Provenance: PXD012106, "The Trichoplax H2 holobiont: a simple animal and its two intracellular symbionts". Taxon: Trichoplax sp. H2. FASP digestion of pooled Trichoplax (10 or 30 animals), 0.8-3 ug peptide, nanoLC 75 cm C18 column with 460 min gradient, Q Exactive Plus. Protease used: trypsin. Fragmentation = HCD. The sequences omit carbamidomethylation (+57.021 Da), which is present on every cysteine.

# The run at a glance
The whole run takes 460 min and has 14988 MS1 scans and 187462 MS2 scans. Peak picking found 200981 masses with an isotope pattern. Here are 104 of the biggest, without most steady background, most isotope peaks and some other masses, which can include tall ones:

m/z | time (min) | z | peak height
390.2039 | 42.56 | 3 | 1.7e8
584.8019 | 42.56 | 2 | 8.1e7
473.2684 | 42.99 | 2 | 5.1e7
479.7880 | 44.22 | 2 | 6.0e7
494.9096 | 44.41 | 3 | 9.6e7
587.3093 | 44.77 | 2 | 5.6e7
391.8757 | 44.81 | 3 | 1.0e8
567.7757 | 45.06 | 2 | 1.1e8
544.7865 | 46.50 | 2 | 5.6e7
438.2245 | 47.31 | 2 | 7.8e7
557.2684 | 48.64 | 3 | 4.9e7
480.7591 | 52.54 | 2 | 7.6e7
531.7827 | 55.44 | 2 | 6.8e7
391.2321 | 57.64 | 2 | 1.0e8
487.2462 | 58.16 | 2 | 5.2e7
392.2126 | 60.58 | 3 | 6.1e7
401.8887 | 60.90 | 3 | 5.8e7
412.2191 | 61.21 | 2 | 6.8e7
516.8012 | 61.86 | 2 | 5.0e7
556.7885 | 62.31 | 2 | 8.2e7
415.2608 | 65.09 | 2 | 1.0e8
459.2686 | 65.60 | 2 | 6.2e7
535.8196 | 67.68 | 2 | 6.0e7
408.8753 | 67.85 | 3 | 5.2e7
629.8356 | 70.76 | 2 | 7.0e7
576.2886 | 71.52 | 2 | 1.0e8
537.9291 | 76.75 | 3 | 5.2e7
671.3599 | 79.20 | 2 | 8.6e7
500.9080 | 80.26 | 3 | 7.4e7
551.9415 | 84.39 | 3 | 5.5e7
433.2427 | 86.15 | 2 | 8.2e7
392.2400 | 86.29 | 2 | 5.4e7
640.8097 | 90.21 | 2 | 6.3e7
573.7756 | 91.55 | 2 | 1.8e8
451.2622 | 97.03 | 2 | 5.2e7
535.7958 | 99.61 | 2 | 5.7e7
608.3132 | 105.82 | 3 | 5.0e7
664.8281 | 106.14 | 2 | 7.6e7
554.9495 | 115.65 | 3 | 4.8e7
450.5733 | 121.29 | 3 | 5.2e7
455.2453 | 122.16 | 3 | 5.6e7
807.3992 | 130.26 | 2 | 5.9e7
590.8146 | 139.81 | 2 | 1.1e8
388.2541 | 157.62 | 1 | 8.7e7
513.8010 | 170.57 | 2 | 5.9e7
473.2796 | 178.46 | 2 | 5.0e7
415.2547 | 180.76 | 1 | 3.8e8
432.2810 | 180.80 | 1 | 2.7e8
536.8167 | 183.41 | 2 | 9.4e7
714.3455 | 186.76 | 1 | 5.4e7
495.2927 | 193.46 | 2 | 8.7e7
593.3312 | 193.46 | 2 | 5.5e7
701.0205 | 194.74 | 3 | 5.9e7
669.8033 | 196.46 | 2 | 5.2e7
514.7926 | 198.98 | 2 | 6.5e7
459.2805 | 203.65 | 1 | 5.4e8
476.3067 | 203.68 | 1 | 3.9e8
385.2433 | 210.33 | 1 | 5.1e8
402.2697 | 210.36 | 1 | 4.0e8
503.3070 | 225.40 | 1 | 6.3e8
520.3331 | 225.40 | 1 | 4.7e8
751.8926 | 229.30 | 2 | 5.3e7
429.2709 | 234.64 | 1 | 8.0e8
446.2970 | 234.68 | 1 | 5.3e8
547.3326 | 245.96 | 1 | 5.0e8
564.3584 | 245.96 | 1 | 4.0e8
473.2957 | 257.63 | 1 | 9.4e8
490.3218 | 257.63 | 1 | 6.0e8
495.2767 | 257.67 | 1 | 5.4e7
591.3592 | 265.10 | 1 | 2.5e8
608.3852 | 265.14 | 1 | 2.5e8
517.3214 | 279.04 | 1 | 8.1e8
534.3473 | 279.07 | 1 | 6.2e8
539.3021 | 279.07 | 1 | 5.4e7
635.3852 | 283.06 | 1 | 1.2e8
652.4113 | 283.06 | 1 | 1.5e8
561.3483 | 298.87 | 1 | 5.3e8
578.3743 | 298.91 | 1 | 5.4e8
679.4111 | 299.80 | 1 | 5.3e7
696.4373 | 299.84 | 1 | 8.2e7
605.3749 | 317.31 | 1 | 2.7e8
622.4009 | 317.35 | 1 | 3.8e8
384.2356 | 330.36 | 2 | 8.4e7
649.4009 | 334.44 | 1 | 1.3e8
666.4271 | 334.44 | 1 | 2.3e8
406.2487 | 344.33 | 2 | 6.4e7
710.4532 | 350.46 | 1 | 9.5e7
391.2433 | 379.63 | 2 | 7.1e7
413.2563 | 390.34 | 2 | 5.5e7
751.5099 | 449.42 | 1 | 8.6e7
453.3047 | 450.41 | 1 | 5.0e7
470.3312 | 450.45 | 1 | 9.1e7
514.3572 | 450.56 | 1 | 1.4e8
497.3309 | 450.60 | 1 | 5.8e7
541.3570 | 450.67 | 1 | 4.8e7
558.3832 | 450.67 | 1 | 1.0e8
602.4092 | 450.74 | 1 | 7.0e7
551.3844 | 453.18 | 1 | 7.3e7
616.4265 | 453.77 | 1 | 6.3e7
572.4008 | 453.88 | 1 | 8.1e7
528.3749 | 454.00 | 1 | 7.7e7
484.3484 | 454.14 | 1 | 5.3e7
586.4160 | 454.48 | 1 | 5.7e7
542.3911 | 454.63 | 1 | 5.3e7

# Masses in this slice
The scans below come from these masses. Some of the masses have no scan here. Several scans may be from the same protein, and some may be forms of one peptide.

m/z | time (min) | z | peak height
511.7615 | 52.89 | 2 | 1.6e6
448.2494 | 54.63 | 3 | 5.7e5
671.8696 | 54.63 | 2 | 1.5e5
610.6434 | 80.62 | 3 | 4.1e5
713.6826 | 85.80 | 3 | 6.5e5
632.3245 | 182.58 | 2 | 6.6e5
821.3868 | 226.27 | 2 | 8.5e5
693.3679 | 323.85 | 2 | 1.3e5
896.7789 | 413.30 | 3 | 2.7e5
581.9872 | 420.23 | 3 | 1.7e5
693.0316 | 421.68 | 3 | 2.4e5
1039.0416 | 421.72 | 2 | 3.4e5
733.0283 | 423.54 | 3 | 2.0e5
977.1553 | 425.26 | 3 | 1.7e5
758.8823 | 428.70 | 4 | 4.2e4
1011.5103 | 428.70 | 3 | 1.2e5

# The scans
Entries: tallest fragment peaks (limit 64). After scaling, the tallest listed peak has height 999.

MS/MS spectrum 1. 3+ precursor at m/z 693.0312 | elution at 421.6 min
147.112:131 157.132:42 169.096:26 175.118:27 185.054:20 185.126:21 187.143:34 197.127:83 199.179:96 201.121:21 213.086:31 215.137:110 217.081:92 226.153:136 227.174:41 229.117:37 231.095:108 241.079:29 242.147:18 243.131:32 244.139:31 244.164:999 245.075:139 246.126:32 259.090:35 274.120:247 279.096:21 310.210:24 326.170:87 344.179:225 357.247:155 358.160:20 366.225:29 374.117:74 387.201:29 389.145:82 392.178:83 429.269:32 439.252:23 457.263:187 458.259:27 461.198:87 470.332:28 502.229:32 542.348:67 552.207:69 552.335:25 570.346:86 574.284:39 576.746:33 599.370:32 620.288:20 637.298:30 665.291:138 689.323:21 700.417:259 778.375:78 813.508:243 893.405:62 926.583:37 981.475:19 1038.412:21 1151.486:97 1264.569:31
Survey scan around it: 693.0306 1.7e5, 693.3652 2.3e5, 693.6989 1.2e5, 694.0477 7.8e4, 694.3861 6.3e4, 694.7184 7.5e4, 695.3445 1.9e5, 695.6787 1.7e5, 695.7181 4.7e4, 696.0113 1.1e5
Peptide matches:
* LCIDYIDEEILTELIPK (99%)
Source protein: Uncharacterized protein (TRIADDRAFT_57860, B3S1R7, Trichoplax adhaerens)
Ions assigned:
| m/z | ion |
|---|---|
| 147.112 | y1 |
| 187.143 | internal LT-CO |
| 197.127 | internal LT-H2O |
| 199.179 | internal IL-CO |
| 201.121 | internal ID-CO |
| 213.086 | internal TE-H2O |
| 215.137 | internal LT |
| 217.081 | internal DE-CO |
| 226.153 | y2-H2O |
| 227.174 | internal IL |
| 229.117 | internal ID |
| 231.095 | internal TE |
| 241.079 | internal EE-H2O |
| 243.131 | internal EI |
| 244.164 | y2 |
| 245.075 | internal DE |
| 246.126 | a2 |
| 259.090 | internal EE |
| 274.120 | b2 |
| 279.096 | internal DY |
| 326.170 | internal LTE-H2O |
| 344.179 | internal LTE |
| 357.247 | y3 |
| 358.160 | internal IDE |
| 374.117 | internal DEE |
| 387.201 | b3 |
| 389.145 | internal CID |
| 392.178 | internal IDY |
| 457.263 | internal EILT |
| 470.332 | y4 |
| 502.229 | b4 |
| 552.207 | internal CIDY |
| 599.370 | y5 |
| 637.298 | a5 |
| 665.291 | b5 |
| 700.417 | y6 |
| 778.375 | b6 |
| 813.508 | y7 |
| 893.405 | b7 |
| 926.583 | y8 |
| 1151.486 | b9 |
| 1264.569 | b10 |

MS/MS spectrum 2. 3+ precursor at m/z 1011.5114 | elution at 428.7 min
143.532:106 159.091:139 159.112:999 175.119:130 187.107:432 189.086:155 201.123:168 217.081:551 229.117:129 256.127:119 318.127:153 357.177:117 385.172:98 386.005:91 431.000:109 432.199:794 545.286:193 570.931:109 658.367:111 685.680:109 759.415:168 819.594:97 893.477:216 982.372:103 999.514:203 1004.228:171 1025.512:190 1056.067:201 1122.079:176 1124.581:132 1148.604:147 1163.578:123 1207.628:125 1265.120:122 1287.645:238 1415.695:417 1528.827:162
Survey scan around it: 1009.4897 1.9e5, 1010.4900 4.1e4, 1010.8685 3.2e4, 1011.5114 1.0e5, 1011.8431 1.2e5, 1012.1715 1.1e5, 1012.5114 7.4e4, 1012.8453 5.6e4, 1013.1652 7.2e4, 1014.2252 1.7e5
Peptide matches:
* SVSETDATMLENLLLQYVEHTILPCR (99%)
Source protein: Uncharacterized protein (TRIADDRAFT_57860, B3S1R7, Trichoplax adhaerens)
Ions assigned:
| m/z | ion |
|---|---|
| 159.112 | a2 |
| 175.119 | y1 |
| 187.107 | b2 |
| 189.086 | internal SE-CO |
| 201.123 | internal VE-CO |
| 217.081 | internal SE |
| 229.117 | internal VE |
| 256.127 | b3-H2O |
| 318.127 | y2-NH3 |
| 357.177 | internal LEN |
| 385.172 | b4-H2O |
| 432.199 | y3 |
| 545.286 | y4 |
| 658.367 | y5 |
| 759.415 | y6 |
| 999.514 | y16++ |
| 1025.512 | y8 |
| 1056.067 | y17++ |
| 1124.581 | y9 |
| 1163.578 | y19-NH3++ |
| 1207.628 | y20++ |
| 1287.645 | y10 |
| 1415.695 | y11 |

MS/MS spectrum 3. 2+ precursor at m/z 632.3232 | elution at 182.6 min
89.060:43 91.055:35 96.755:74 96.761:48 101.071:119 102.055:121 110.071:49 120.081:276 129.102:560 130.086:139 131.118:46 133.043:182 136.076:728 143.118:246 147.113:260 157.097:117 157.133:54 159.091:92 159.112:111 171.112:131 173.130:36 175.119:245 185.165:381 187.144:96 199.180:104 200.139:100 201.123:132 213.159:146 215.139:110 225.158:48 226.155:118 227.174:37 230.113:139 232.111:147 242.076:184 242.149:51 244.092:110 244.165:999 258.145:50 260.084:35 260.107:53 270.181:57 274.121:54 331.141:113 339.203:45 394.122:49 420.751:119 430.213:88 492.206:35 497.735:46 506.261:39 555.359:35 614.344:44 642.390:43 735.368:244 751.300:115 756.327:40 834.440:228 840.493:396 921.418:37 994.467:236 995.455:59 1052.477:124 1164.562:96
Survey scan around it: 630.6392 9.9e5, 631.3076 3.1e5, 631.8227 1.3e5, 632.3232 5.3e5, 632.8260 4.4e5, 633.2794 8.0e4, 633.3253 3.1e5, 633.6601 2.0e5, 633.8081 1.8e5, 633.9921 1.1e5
Peptide matches:
* VGICVTQFDPK (99%)
Source protein: Selenocysteine-specific elongation factor (TRIADDRAFT_49699, B3RLT0, Trichoplax adhaerens)
Ions assigned:
| m/z | ion |
|---|---|
| 101.071 | immonium Q |
| 120.081 | immonium F |
| 129.102 | a2 |
| 130.086 | y1-NH3 |
| 133.043 | immonium C(cam) |
| 147.113 | y1 |
| 157.097 | b2 |
| 226.155 | y2-H2O |
| 244.165 | y2 |
| 270.181 | b3 |
| 331.141 | internal GIC |
| 430.213 | b4 |
| 492.206 | internal TQFD |
| 497.735 | y8++ |
| 506.261 | y4 |
| 735.368 | y6 |
| 834.440 | y7 |
| 994.467 | y8 |
| 1164.562 | y10 |

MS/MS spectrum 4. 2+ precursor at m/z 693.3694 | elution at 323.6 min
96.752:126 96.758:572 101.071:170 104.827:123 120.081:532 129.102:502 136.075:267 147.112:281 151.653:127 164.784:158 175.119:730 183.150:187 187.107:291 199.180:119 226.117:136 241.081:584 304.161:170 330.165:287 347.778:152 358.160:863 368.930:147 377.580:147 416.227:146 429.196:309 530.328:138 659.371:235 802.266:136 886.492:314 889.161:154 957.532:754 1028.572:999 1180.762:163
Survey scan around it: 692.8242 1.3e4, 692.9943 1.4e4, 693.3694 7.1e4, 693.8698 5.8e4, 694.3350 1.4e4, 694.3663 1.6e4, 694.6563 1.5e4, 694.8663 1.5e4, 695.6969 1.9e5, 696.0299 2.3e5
Peptide matches:
* (ac)-TDVAANLELLER (99%)
Source protein: Uncharacterized protein (TRIADDRAFT_57860, B3S1R7, Trichoplax adhaerens)
Ions assigned:
| m/z | ion |
|---|---|
| 175.119 | y1 |
| 241.081 | b2-H2O |
| 304.161 | y2 |
| 330.165 | a3 |
| 358.160 | b3 |
| 429.196 | b4 |
| 530.328 | y4 |
| 659.371 | y5 |
| 886.492 | y7 |
| 957.532 | y8 |
| 1028.572 | y9 |

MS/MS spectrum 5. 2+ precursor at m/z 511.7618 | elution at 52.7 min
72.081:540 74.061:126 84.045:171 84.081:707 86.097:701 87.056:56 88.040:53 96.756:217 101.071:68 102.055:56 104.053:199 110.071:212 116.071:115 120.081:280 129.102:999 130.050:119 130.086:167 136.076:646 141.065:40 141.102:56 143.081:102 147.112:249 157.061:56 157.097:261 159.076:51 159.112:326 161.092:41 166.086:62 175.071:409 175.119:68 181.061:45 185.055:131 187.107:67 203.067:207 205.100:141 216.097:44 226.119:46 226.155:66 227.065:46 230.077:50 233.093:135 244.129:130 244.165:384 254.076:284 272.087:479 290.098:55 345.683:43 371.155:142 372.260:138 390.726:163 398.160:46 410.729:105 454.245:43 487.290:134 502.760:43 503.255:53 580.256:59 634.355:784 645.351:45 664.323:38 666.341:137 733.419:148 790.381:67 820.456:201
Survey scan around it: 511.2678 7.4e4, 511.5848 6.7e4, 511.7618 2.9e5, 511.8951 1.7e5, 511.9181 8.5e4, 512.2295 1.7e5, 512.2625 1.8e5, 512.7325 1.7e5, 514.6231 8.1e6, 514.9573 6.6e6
Peptide matches:
* DSSVFDKPK (99%)
Source protein: Expressed protein (TRIADDRAFT_63667, B3RPG0, Trichoplax adhaerens)
Ions assigned:
| m/z | ion |
|---|---|
| 72.081 | immonium V |
| 84.081 | immonium K-NH3 |
| 88.040 | a1 |
| 120.081 | immonium F |
| 129.102 | y1-H2O |
| 130.086 | y1-NH3 |
| 147.112 | y1 |
| 159.112 | internal SV-CO |
| 175.071 | a2 |
| 185.055 | b2-H2O |
| 187.107 | internal SV |
| 203.067 | b2 |
| 226.155 | y2-H2O |
| 244.129 | internal DK |
| 244.165 | y2 |
| 272.087 | b3-H2O |
| 290.098 | b3 |
| 371.155 | b4-H2O |
| 372.260 | y3 |
| 410.729 | y7++ |
| 454.245 | y8++ |
| 487.290 | y4 |
| 502.760 | parent-H2O++ |
| 634.355 | y5 |
| 733.419 | y6 |
| 820.456 | y7 |

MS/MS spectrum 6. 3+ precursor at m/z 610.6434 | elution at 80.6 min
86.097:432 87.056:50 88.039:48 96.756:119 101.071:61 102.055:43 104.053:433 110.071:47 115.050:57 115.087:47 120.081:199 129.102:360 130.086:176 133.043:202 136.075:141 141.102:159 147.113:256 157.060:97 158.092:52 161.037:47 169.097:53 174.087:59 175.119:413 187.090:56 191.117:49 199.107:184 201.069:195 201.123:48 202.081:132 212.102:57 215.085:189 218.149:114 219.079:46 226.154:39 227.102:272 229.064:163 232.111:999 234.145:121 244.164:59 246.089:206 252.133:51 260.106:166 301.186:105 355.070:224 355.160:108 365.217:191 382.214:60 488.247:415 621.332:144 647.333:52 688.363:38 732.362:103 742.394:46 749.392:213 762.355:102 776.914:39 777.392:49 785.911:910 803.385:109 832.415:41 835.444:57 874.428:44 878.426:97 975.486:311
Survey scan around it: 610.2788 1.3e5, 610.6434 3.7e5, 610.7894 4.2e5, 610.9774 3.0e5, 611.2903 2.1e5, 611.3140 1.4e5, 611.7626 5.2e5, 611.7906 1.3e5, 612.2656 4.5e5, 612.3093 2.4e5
Peptide matches:
* CVSNQRPLLDSGTTGPK (99%)
Source protein: Ubiquitin-activating enzyme E1 C-terminal domain-containing protein (TRIADDRAFT_54436, B3RS11, Trichoplax adhaerens)
Ions assigned:
| m/z | ion |
|---|---|
| 86.097 | immonium L/I |
| 87.056 | immonium N |
| 88.039 | immonium D |
| 101.071 | immonium Q |
| 129.102 | y1-H2O |
| 130.086 | y1-NH3 |
| 133.043 | a1 |
| 147.113 | y1 |
| 226.154 | y2-H2O |
| 232.111 | a2 |
| 244.164 | y2 |
| 260.106 | b2 |
| 301.186 | y3 |
| 647.333 | y7 |
| 742.394 | y14++ |
| 762.355 | y8 |
| 777.392 | y15-NH3++ |
| 785.911 | y15++ |
| 835.444 | y16++ |
Apparently also in the isolation window: MNPEQGAQFAK (2+), giving y2 218.149, b2 246.089, y3 365.217, y6 621.332, y7 749.392, y9 975.486

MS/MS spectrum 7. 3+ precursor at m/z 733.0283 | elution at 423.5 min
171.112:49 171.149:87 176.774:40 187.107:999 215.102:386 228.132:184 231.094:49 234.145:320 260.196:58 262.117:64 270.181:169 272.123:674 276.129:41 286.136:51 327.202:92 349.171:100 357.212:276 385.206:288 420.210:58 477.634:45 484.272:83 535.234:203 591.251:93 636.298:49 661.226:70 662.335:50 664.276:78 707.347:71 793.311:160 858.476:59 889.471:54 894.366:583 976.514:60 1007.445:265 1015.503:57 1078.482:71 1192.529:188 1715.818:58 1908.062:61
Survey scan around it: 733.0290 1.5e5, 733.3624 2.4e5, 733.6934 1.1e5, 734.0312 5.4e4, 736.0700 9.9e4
Peptide matches:
* DVGIVVQFFNALTEEDADSK (99%)
Source protein: Uncharacterized protein (TRIADDRAFT_57860, B3S1R7, Trichoplax adhaerens)
Ions assigned:
| m/z | ion |
|---|---|
| 171.112 | internal GI |
| 187.107 | a2 |
| 215.102 | b2 |
| 228.132 | internal VQ |
| 231.094 | internal TE |
| 234.145 | y2 |
| 262.117 | internal FN |
| 270.181 | internal VGI |
| 272.123 | b3 |
| 327.202 | internal VVQ |
| 349.171 | y3 |
| 357.212 | a4 |
| 385.206 | b4 |
| 420.210 | y4 |
| 484.272 | b5 |
| 535.234 | y5 |
| 664.276 | y6 |
| 793.311 | y7 |
| 858.476 | b8 |
| 894.366 | y8 |
| 1007.445 | y9 |
| 1078.482 | y10 |
| 1192.529 | y11 |

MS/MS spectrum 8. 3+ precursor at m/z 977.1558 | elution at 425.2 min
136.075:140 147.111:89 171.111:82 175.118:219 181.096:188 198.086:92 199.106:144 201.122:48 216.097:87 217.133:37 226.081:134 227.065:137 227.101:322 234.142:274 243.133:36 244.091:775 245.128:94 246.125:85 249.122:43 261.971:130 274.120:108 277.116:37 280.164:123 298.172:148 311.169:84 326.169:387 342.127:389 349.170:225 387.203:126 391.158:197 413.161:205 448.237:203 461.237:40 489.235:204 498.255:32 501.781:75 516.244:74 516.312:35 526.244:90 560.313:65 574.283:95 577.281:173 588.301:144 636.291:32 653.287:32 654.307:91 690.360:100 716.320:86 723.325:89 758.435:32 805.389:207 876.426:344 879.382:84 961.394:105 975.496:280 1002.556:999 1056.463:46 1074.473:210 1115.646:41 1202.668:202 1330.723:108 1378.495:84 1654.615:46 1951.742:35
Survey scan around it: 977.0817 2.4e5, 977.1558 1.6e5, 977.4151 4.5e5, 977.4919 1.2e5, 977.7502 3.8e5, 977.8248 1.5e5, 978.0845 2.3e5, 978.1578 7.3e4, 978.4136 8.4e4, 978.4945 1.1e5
Peptide matches:
* CLLESQDDIPEDALQSIPFLELLDR (99%)
Source protein: Uncharacterized protein (TRIADDRAFT_57860, B3S1R7, Trichoplax adhaerens)
Ions assigned:
| m/z | ion |
|---|---|
| 175.118 | y1 |
| 246.125 | a2 |
| 274.120 | b2 |
| 280.164 | internal SIP-H2O |
| 298.172 | internal SIP |
| 326.169 | internal DIP |
| 342.127 | internal PED |
| 387.203 | b3 |
| 413.161 | internal PEDA |
| 501.781 | y8++ |
| 516.244 | b4 |
| 516.312 | y4 |
| 526.244 | internal PEDAL |
| 654.307 | internal PEDALQ |
| 758.435 | y6 |
| 961.394 | b8 |
| 1002.556 | y8 |
| 1056.463 | b9-H2O |
| 1074.473 | b9 |
| 1115.646 | y9 |
| 1202.668 | y10 |
| 1330.723 | y11 |

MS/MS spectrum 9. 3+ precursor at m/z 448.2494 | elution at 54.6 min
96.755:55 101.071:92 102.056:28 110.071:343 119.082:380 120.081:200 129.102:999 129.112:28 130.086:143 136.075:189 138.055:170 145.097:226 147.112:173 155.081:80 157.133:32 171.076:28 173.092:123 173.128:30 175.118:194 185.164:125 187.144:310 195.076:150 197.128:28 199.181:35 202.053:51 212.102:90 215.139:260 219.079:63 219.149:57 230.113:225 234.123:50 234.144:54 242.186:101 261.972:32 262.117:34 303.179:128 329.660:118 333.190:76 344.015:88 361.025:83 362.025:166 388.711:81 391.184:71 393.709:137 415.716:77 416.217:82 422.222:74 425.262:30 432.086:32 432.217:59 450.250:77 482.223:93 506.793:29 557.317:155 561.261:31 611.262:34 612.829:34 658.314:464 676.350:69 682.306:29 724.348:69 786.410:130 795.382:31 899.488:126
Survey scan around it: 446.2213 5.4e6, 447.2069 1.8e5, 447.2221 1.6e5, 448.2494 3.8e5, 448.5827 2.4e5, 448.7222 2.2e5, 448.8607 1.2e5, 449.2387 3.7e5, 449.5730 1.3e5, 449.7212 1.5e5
Peptide matches:
* TQTIIKPEEQR (99%)
Source protein: Uncharacterized protein (TRIADDRAFT_57860, B3S1R7, Trichoplax adhaerens)
Ions assigned:
| m/z | ion |
|---|---|
| 101.071 | immonium Q |
| 102.056 | immonium E |
| 129.112 | immonium R |
| 175.118 | y1 |
| 212.102 | b2-H2O |
| 230.113 | b2 |
| 303.179 | y2 |
| 329.660 | y5++ |
| 393.709 | y6++ |
| 432.217 | y3 |
| 450.250 | y7++ |
| 506.793 | y8++ |
| 557.317 | y9++ |
| 561.261 | y4 |
| 612.829 | y10-NH3++ |
| 658.314 | y5 |
| 786.410 | y6 |
| 899.488 | y7 |

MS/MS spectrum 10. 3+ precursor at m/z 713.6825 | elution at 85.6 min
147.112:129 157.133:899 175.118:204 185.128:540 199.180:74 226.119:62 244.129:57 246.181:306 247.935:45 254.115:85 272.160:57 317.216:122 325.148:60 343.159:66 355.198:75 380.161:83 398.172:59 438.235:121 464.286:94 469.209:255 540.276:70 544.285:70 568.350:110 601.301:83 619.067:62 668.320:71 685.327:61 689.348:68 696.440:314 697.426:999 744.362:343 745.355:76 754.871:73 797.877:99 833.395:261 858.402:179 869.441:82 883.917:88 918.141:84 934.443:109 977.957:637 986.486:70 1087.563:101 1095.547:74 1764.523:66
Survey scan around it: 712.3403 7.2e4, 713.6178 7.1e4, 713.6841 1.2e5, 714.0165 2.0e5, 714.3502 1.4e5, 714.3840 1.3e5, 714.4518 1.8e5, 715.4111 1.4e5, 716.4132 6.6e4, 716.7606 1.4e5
Peptide matches:
* ALSTTASTASFDKNPQSQER (99%)
Source protein: Selenocysteine-specific elongation factor (TRIADDRAFT_49699, B3RLT0, Trichoplax adhaerens)
Ions assigned:
| m/z | ion |
|---|---|
| 157.133 | a2 |
| 175.118 | y1 |
| 185.128 | b2 |
| 226.119 | internal PQ |
| 244.129 | internal DK |
| 272.160 | b3 |
| 355.198 | b4-H2O |
| 668.320 | y11++ |
| 744.362 | y6 |
| 745.355 | y13-H2O++ |
| 797.877 | y14++ |
| 833.395 | y15++ |
| 858.402 | y7 |
| 883.917 | y16++ |
| 934.443 | y17++ |
| 977.957 | y18++ |

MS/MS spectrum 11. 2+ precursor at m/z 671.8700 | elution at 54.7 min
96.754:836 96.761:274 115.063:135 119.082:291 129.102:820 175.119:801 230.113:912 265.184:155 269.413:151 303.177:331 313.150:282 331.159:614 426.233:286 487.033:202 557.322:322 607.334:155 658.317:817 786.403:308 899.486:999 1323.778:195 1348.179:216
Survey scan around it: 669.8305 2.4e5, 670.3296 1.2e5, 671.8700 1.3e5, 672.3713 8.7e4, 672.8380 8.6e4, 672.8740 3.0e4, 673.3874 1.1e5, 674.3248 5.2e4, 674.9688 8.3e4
The same neutral mass as scan 9, in a different charge state and at about the same time. The peaks in common include scan 9's b2, y1, y2, y5, y6 and y7.
Peptide matches:
* TQTIIKPEEQR (99%)
Source protein: Uncharacterized protein (TRIADDRAFT_57860, B3S1R7, Trichoplax adhaerens)
Ions assigned:
| m/z | ion |
|---|---|
| 175.119 | y1 |
| 230.113 | b2 |
| 303.177 | y2 |
| 313.150 | b3-H2O |
| 331.159 | b3 |
| 426.233 | b4-H2O |
| 557.322 | b5 |
| 658.317 | y5 |
| 786.403 | y6 |
| 899.486 | y7 |

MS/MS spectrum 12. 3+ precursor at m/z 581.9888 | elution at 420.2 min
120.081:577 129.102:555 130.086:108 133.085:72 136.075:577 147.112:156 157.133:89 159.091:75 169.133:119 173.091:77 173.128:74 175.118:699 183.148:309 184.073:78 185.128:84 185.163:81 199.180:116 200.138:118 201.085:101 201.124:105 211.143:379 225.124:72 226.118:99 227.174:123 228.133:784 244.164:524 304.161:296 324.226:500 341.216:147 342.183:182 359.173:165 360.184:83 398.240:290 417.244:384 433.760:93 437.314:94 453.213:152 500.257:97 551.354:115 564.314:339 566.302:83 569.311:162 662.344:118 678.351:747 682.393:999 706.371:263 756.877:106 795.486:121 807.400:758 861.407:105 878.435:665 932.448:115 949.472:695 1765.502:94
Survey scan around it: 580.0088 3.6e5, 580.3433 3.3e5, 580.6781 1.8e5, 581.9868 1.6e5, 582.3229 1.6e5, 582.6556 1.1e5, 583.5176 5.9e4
Peptide matches:
* VQMPILLAAENFLER (99%)
Source protein: Uncharacterized protein (TRIADDRAFT_57860, B3S1R7, Trichoplax adhaerens)
Ions assigned:
| m/z | ion |
|---|---|
| 120.081 | immonium F |
| 157.133 | internal LA-CO |
| 173.091 | internal AE-CO |
| 175.118 | y1 |
| 183.148 | internal PI-CO |
| 185.128 | internal LA |
| 199.180 | internal IL-CO |
| 200.138 | a2 |
| 201.085 | internal AE |
| 211.143 | internal PI |
| 227.174 | internal IL |
| 228.133 | b2 |
| 304.161 | y2 |
| 324.226 | internal PIL |
| 342.183 | internal MPI |
| 359.173 | b3 |
| 417.244 | y3 |
| 437.314 | internal PILL |
| 564.314 | y4 |
| 569.311 | b5 |
| 678.351 | y5 |
| 682.393 | b6 |
| 795.486 | b7 |
| 807.400 | y6 |
| 861.407 | y7-NH3 |
| 878.435 | y7 |
| 932.448 | y8-NH3 |
| 949.472 | y8 |

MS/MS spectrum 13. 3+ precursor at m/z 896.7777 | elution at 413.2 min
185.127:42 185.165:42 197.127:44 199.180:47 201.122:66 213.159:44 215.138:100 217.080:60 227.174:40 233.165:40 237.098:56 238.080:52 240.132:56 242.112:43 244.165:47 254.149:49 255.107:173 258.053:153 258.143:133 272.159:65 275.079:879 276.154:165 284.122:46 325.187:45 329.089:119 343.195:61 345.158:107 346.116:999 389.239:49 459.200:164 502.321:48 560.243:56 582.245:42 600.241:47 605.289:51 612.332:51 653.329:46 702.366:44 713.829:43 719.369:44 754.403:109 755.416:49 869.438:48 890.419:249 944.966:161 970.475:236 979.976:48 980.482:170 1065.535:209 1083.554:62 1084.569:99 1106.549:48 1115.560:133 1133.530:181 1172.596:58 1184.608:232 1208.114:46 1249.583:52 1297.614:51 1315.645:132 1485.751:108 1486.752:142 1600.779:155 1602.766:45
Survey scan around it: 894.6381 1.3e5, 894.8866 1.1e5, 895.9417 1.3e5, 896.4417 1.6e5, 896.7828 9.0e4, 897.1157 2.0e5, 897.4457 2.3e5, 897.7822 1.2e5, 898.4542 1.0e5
Peptide matches:
* NCALTGIATSVDGLMTITDHDLIEK (99%)
Source protein: Ubiquitin-activating enzyme E1 C-terminal domain-containing protein (TRIADDRAFT_54436, B3RS11, Trichoplax adhaerens)
Ions assigned:
| m/z | ion |
|---|---|
| 185.127 | internal AL |
| 197.127 | internal LT-H2O |
| 199.180 | internal LI-CO |
| 215.138 | internal LT |
| 217.080 | internal TD |
| 227.174 | internal LI |
| 254.149 | internal LTG-H2O |
| 258.053 | b2-NH3 |
| 258.143 | y2-H2O |
| 272.159 | internal LTG |
| 275.079 | b2 |
| 276.154 | y2 |
| 329.089 | b3-NH3 |
| 343.195 | internal ALTG |
| 345.158 | internal CAL |
| 346.116 | b3 |
| 389.239 | y3 |
| 459.200 | b4 |
| 502.321 | y4 |
| 560.243 | b5 |
| 600.241 | b6-NH3 |
| 754.403 | y6 |
| 869.438 | y7 |
| 970.475 | y8 |
| 979.976 | y18++ |
| 1083.554 | y9 |
| 1106.549 | y21-H2O++ |
| 1115.560 | y21++ |
| 1184.608 | y10 |
| 1315.645 | y11 |
| 1485.751 | y13 |
| 1486.752 | y13 M+1 |
| 1600.779 | y14 |

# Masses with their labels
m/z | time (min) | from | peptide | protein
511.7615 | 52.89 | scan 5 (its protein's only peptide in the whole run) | DSSVFDKPK | Expressed protein (B3RPG0) (rests on one peptide)
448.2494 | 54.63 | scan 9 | TQTIIKPEEQR | Uncharacterized protein (B3S1R7)
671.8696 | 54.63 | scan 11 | TQTIIKPEEQR | Uncharacterized protein (B3S1R7)
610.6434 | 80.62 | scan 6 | CVSNQRPLLDSGTTGPK | Ubiquitin-activating enzyme E1 C-terminal domain-containing protein (B3RS11)
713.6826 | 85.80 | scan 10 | ALSTTASTASFDKNPQSQER | Selenocysteine-specific elongation factor (B3RLT0)
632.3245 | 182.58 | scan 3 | VGICVTQFDPK | Selenocysteine-specific elongation factor (B3RLT0)
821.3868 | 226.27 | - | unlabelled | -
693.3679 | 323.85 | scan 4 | (ac)-TDVAANLELLER | Uncharacterized protein (B3S1R7)
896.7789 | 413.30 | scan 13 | NCALTGIATSVDGLMTITDHDLIEK | Ubiquitin-activating enzyme E1 C-terminal domain-containing protein (B3RS11)
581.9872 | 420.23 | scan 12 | VQMPILLAAENFLER | Uncharacterized protein (B3S1R7)
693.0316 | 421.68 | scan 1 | LCIDYIDEEILTELIPK | Uncharacterized protein (B3S1R7)
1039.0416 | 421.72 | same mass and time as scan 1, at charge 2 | LCIDYIDEEILTELIPK | Uncharacterized protein (B3S1R7)
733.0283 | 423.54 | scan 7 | DVGIVVQFFNALTEEDADSK | Uncharacterized protein (B3S1R7)
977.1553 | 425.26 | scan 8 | CLLESQDDIPEDALQSIPFLELLDR | Uncharacterized protein (B3S1R7)
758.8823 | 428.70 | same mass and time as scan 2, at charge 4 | SVSETDATMLENLLLQYVEHTILPCR | Uncharacterized protein (B3S1R7)
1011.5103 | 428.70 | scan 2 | SVSETDATMLENLLLQYVEHTILPCR | Uncharacterized protein (B3S1R7)

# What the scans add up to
- Scans 1, 2, 4, 7, 8, 9, 11 and 12: 7 peptides of Uncharacterized protein (TRIADDRAFT_57860, B3S1R7, Trichoplax adhaerens). These scans cover residues 2-13, 279-289, 399-418, 434-459, 569-593, 1298-1314 and 1644-1658 of its 1686 residues.
- Scans 3 and 10: 2 peptides of Selenocysteine-specific elongation factor (TRIADDRAFT_49699, B3RLT0, Trichoplax adhaerens). These scans cover residues 25-44 and 270-280 of its 534 residues.
- Scans 6 and 13: 2 peptides of Ubiquitin-activating enzyme E1 C-terminal domain-containing protein (TRIADDRAFT_54436, B3RS11, Trichoplax adhaerens). These scans cover residues 447-471 and 540-556 of its 966 residues.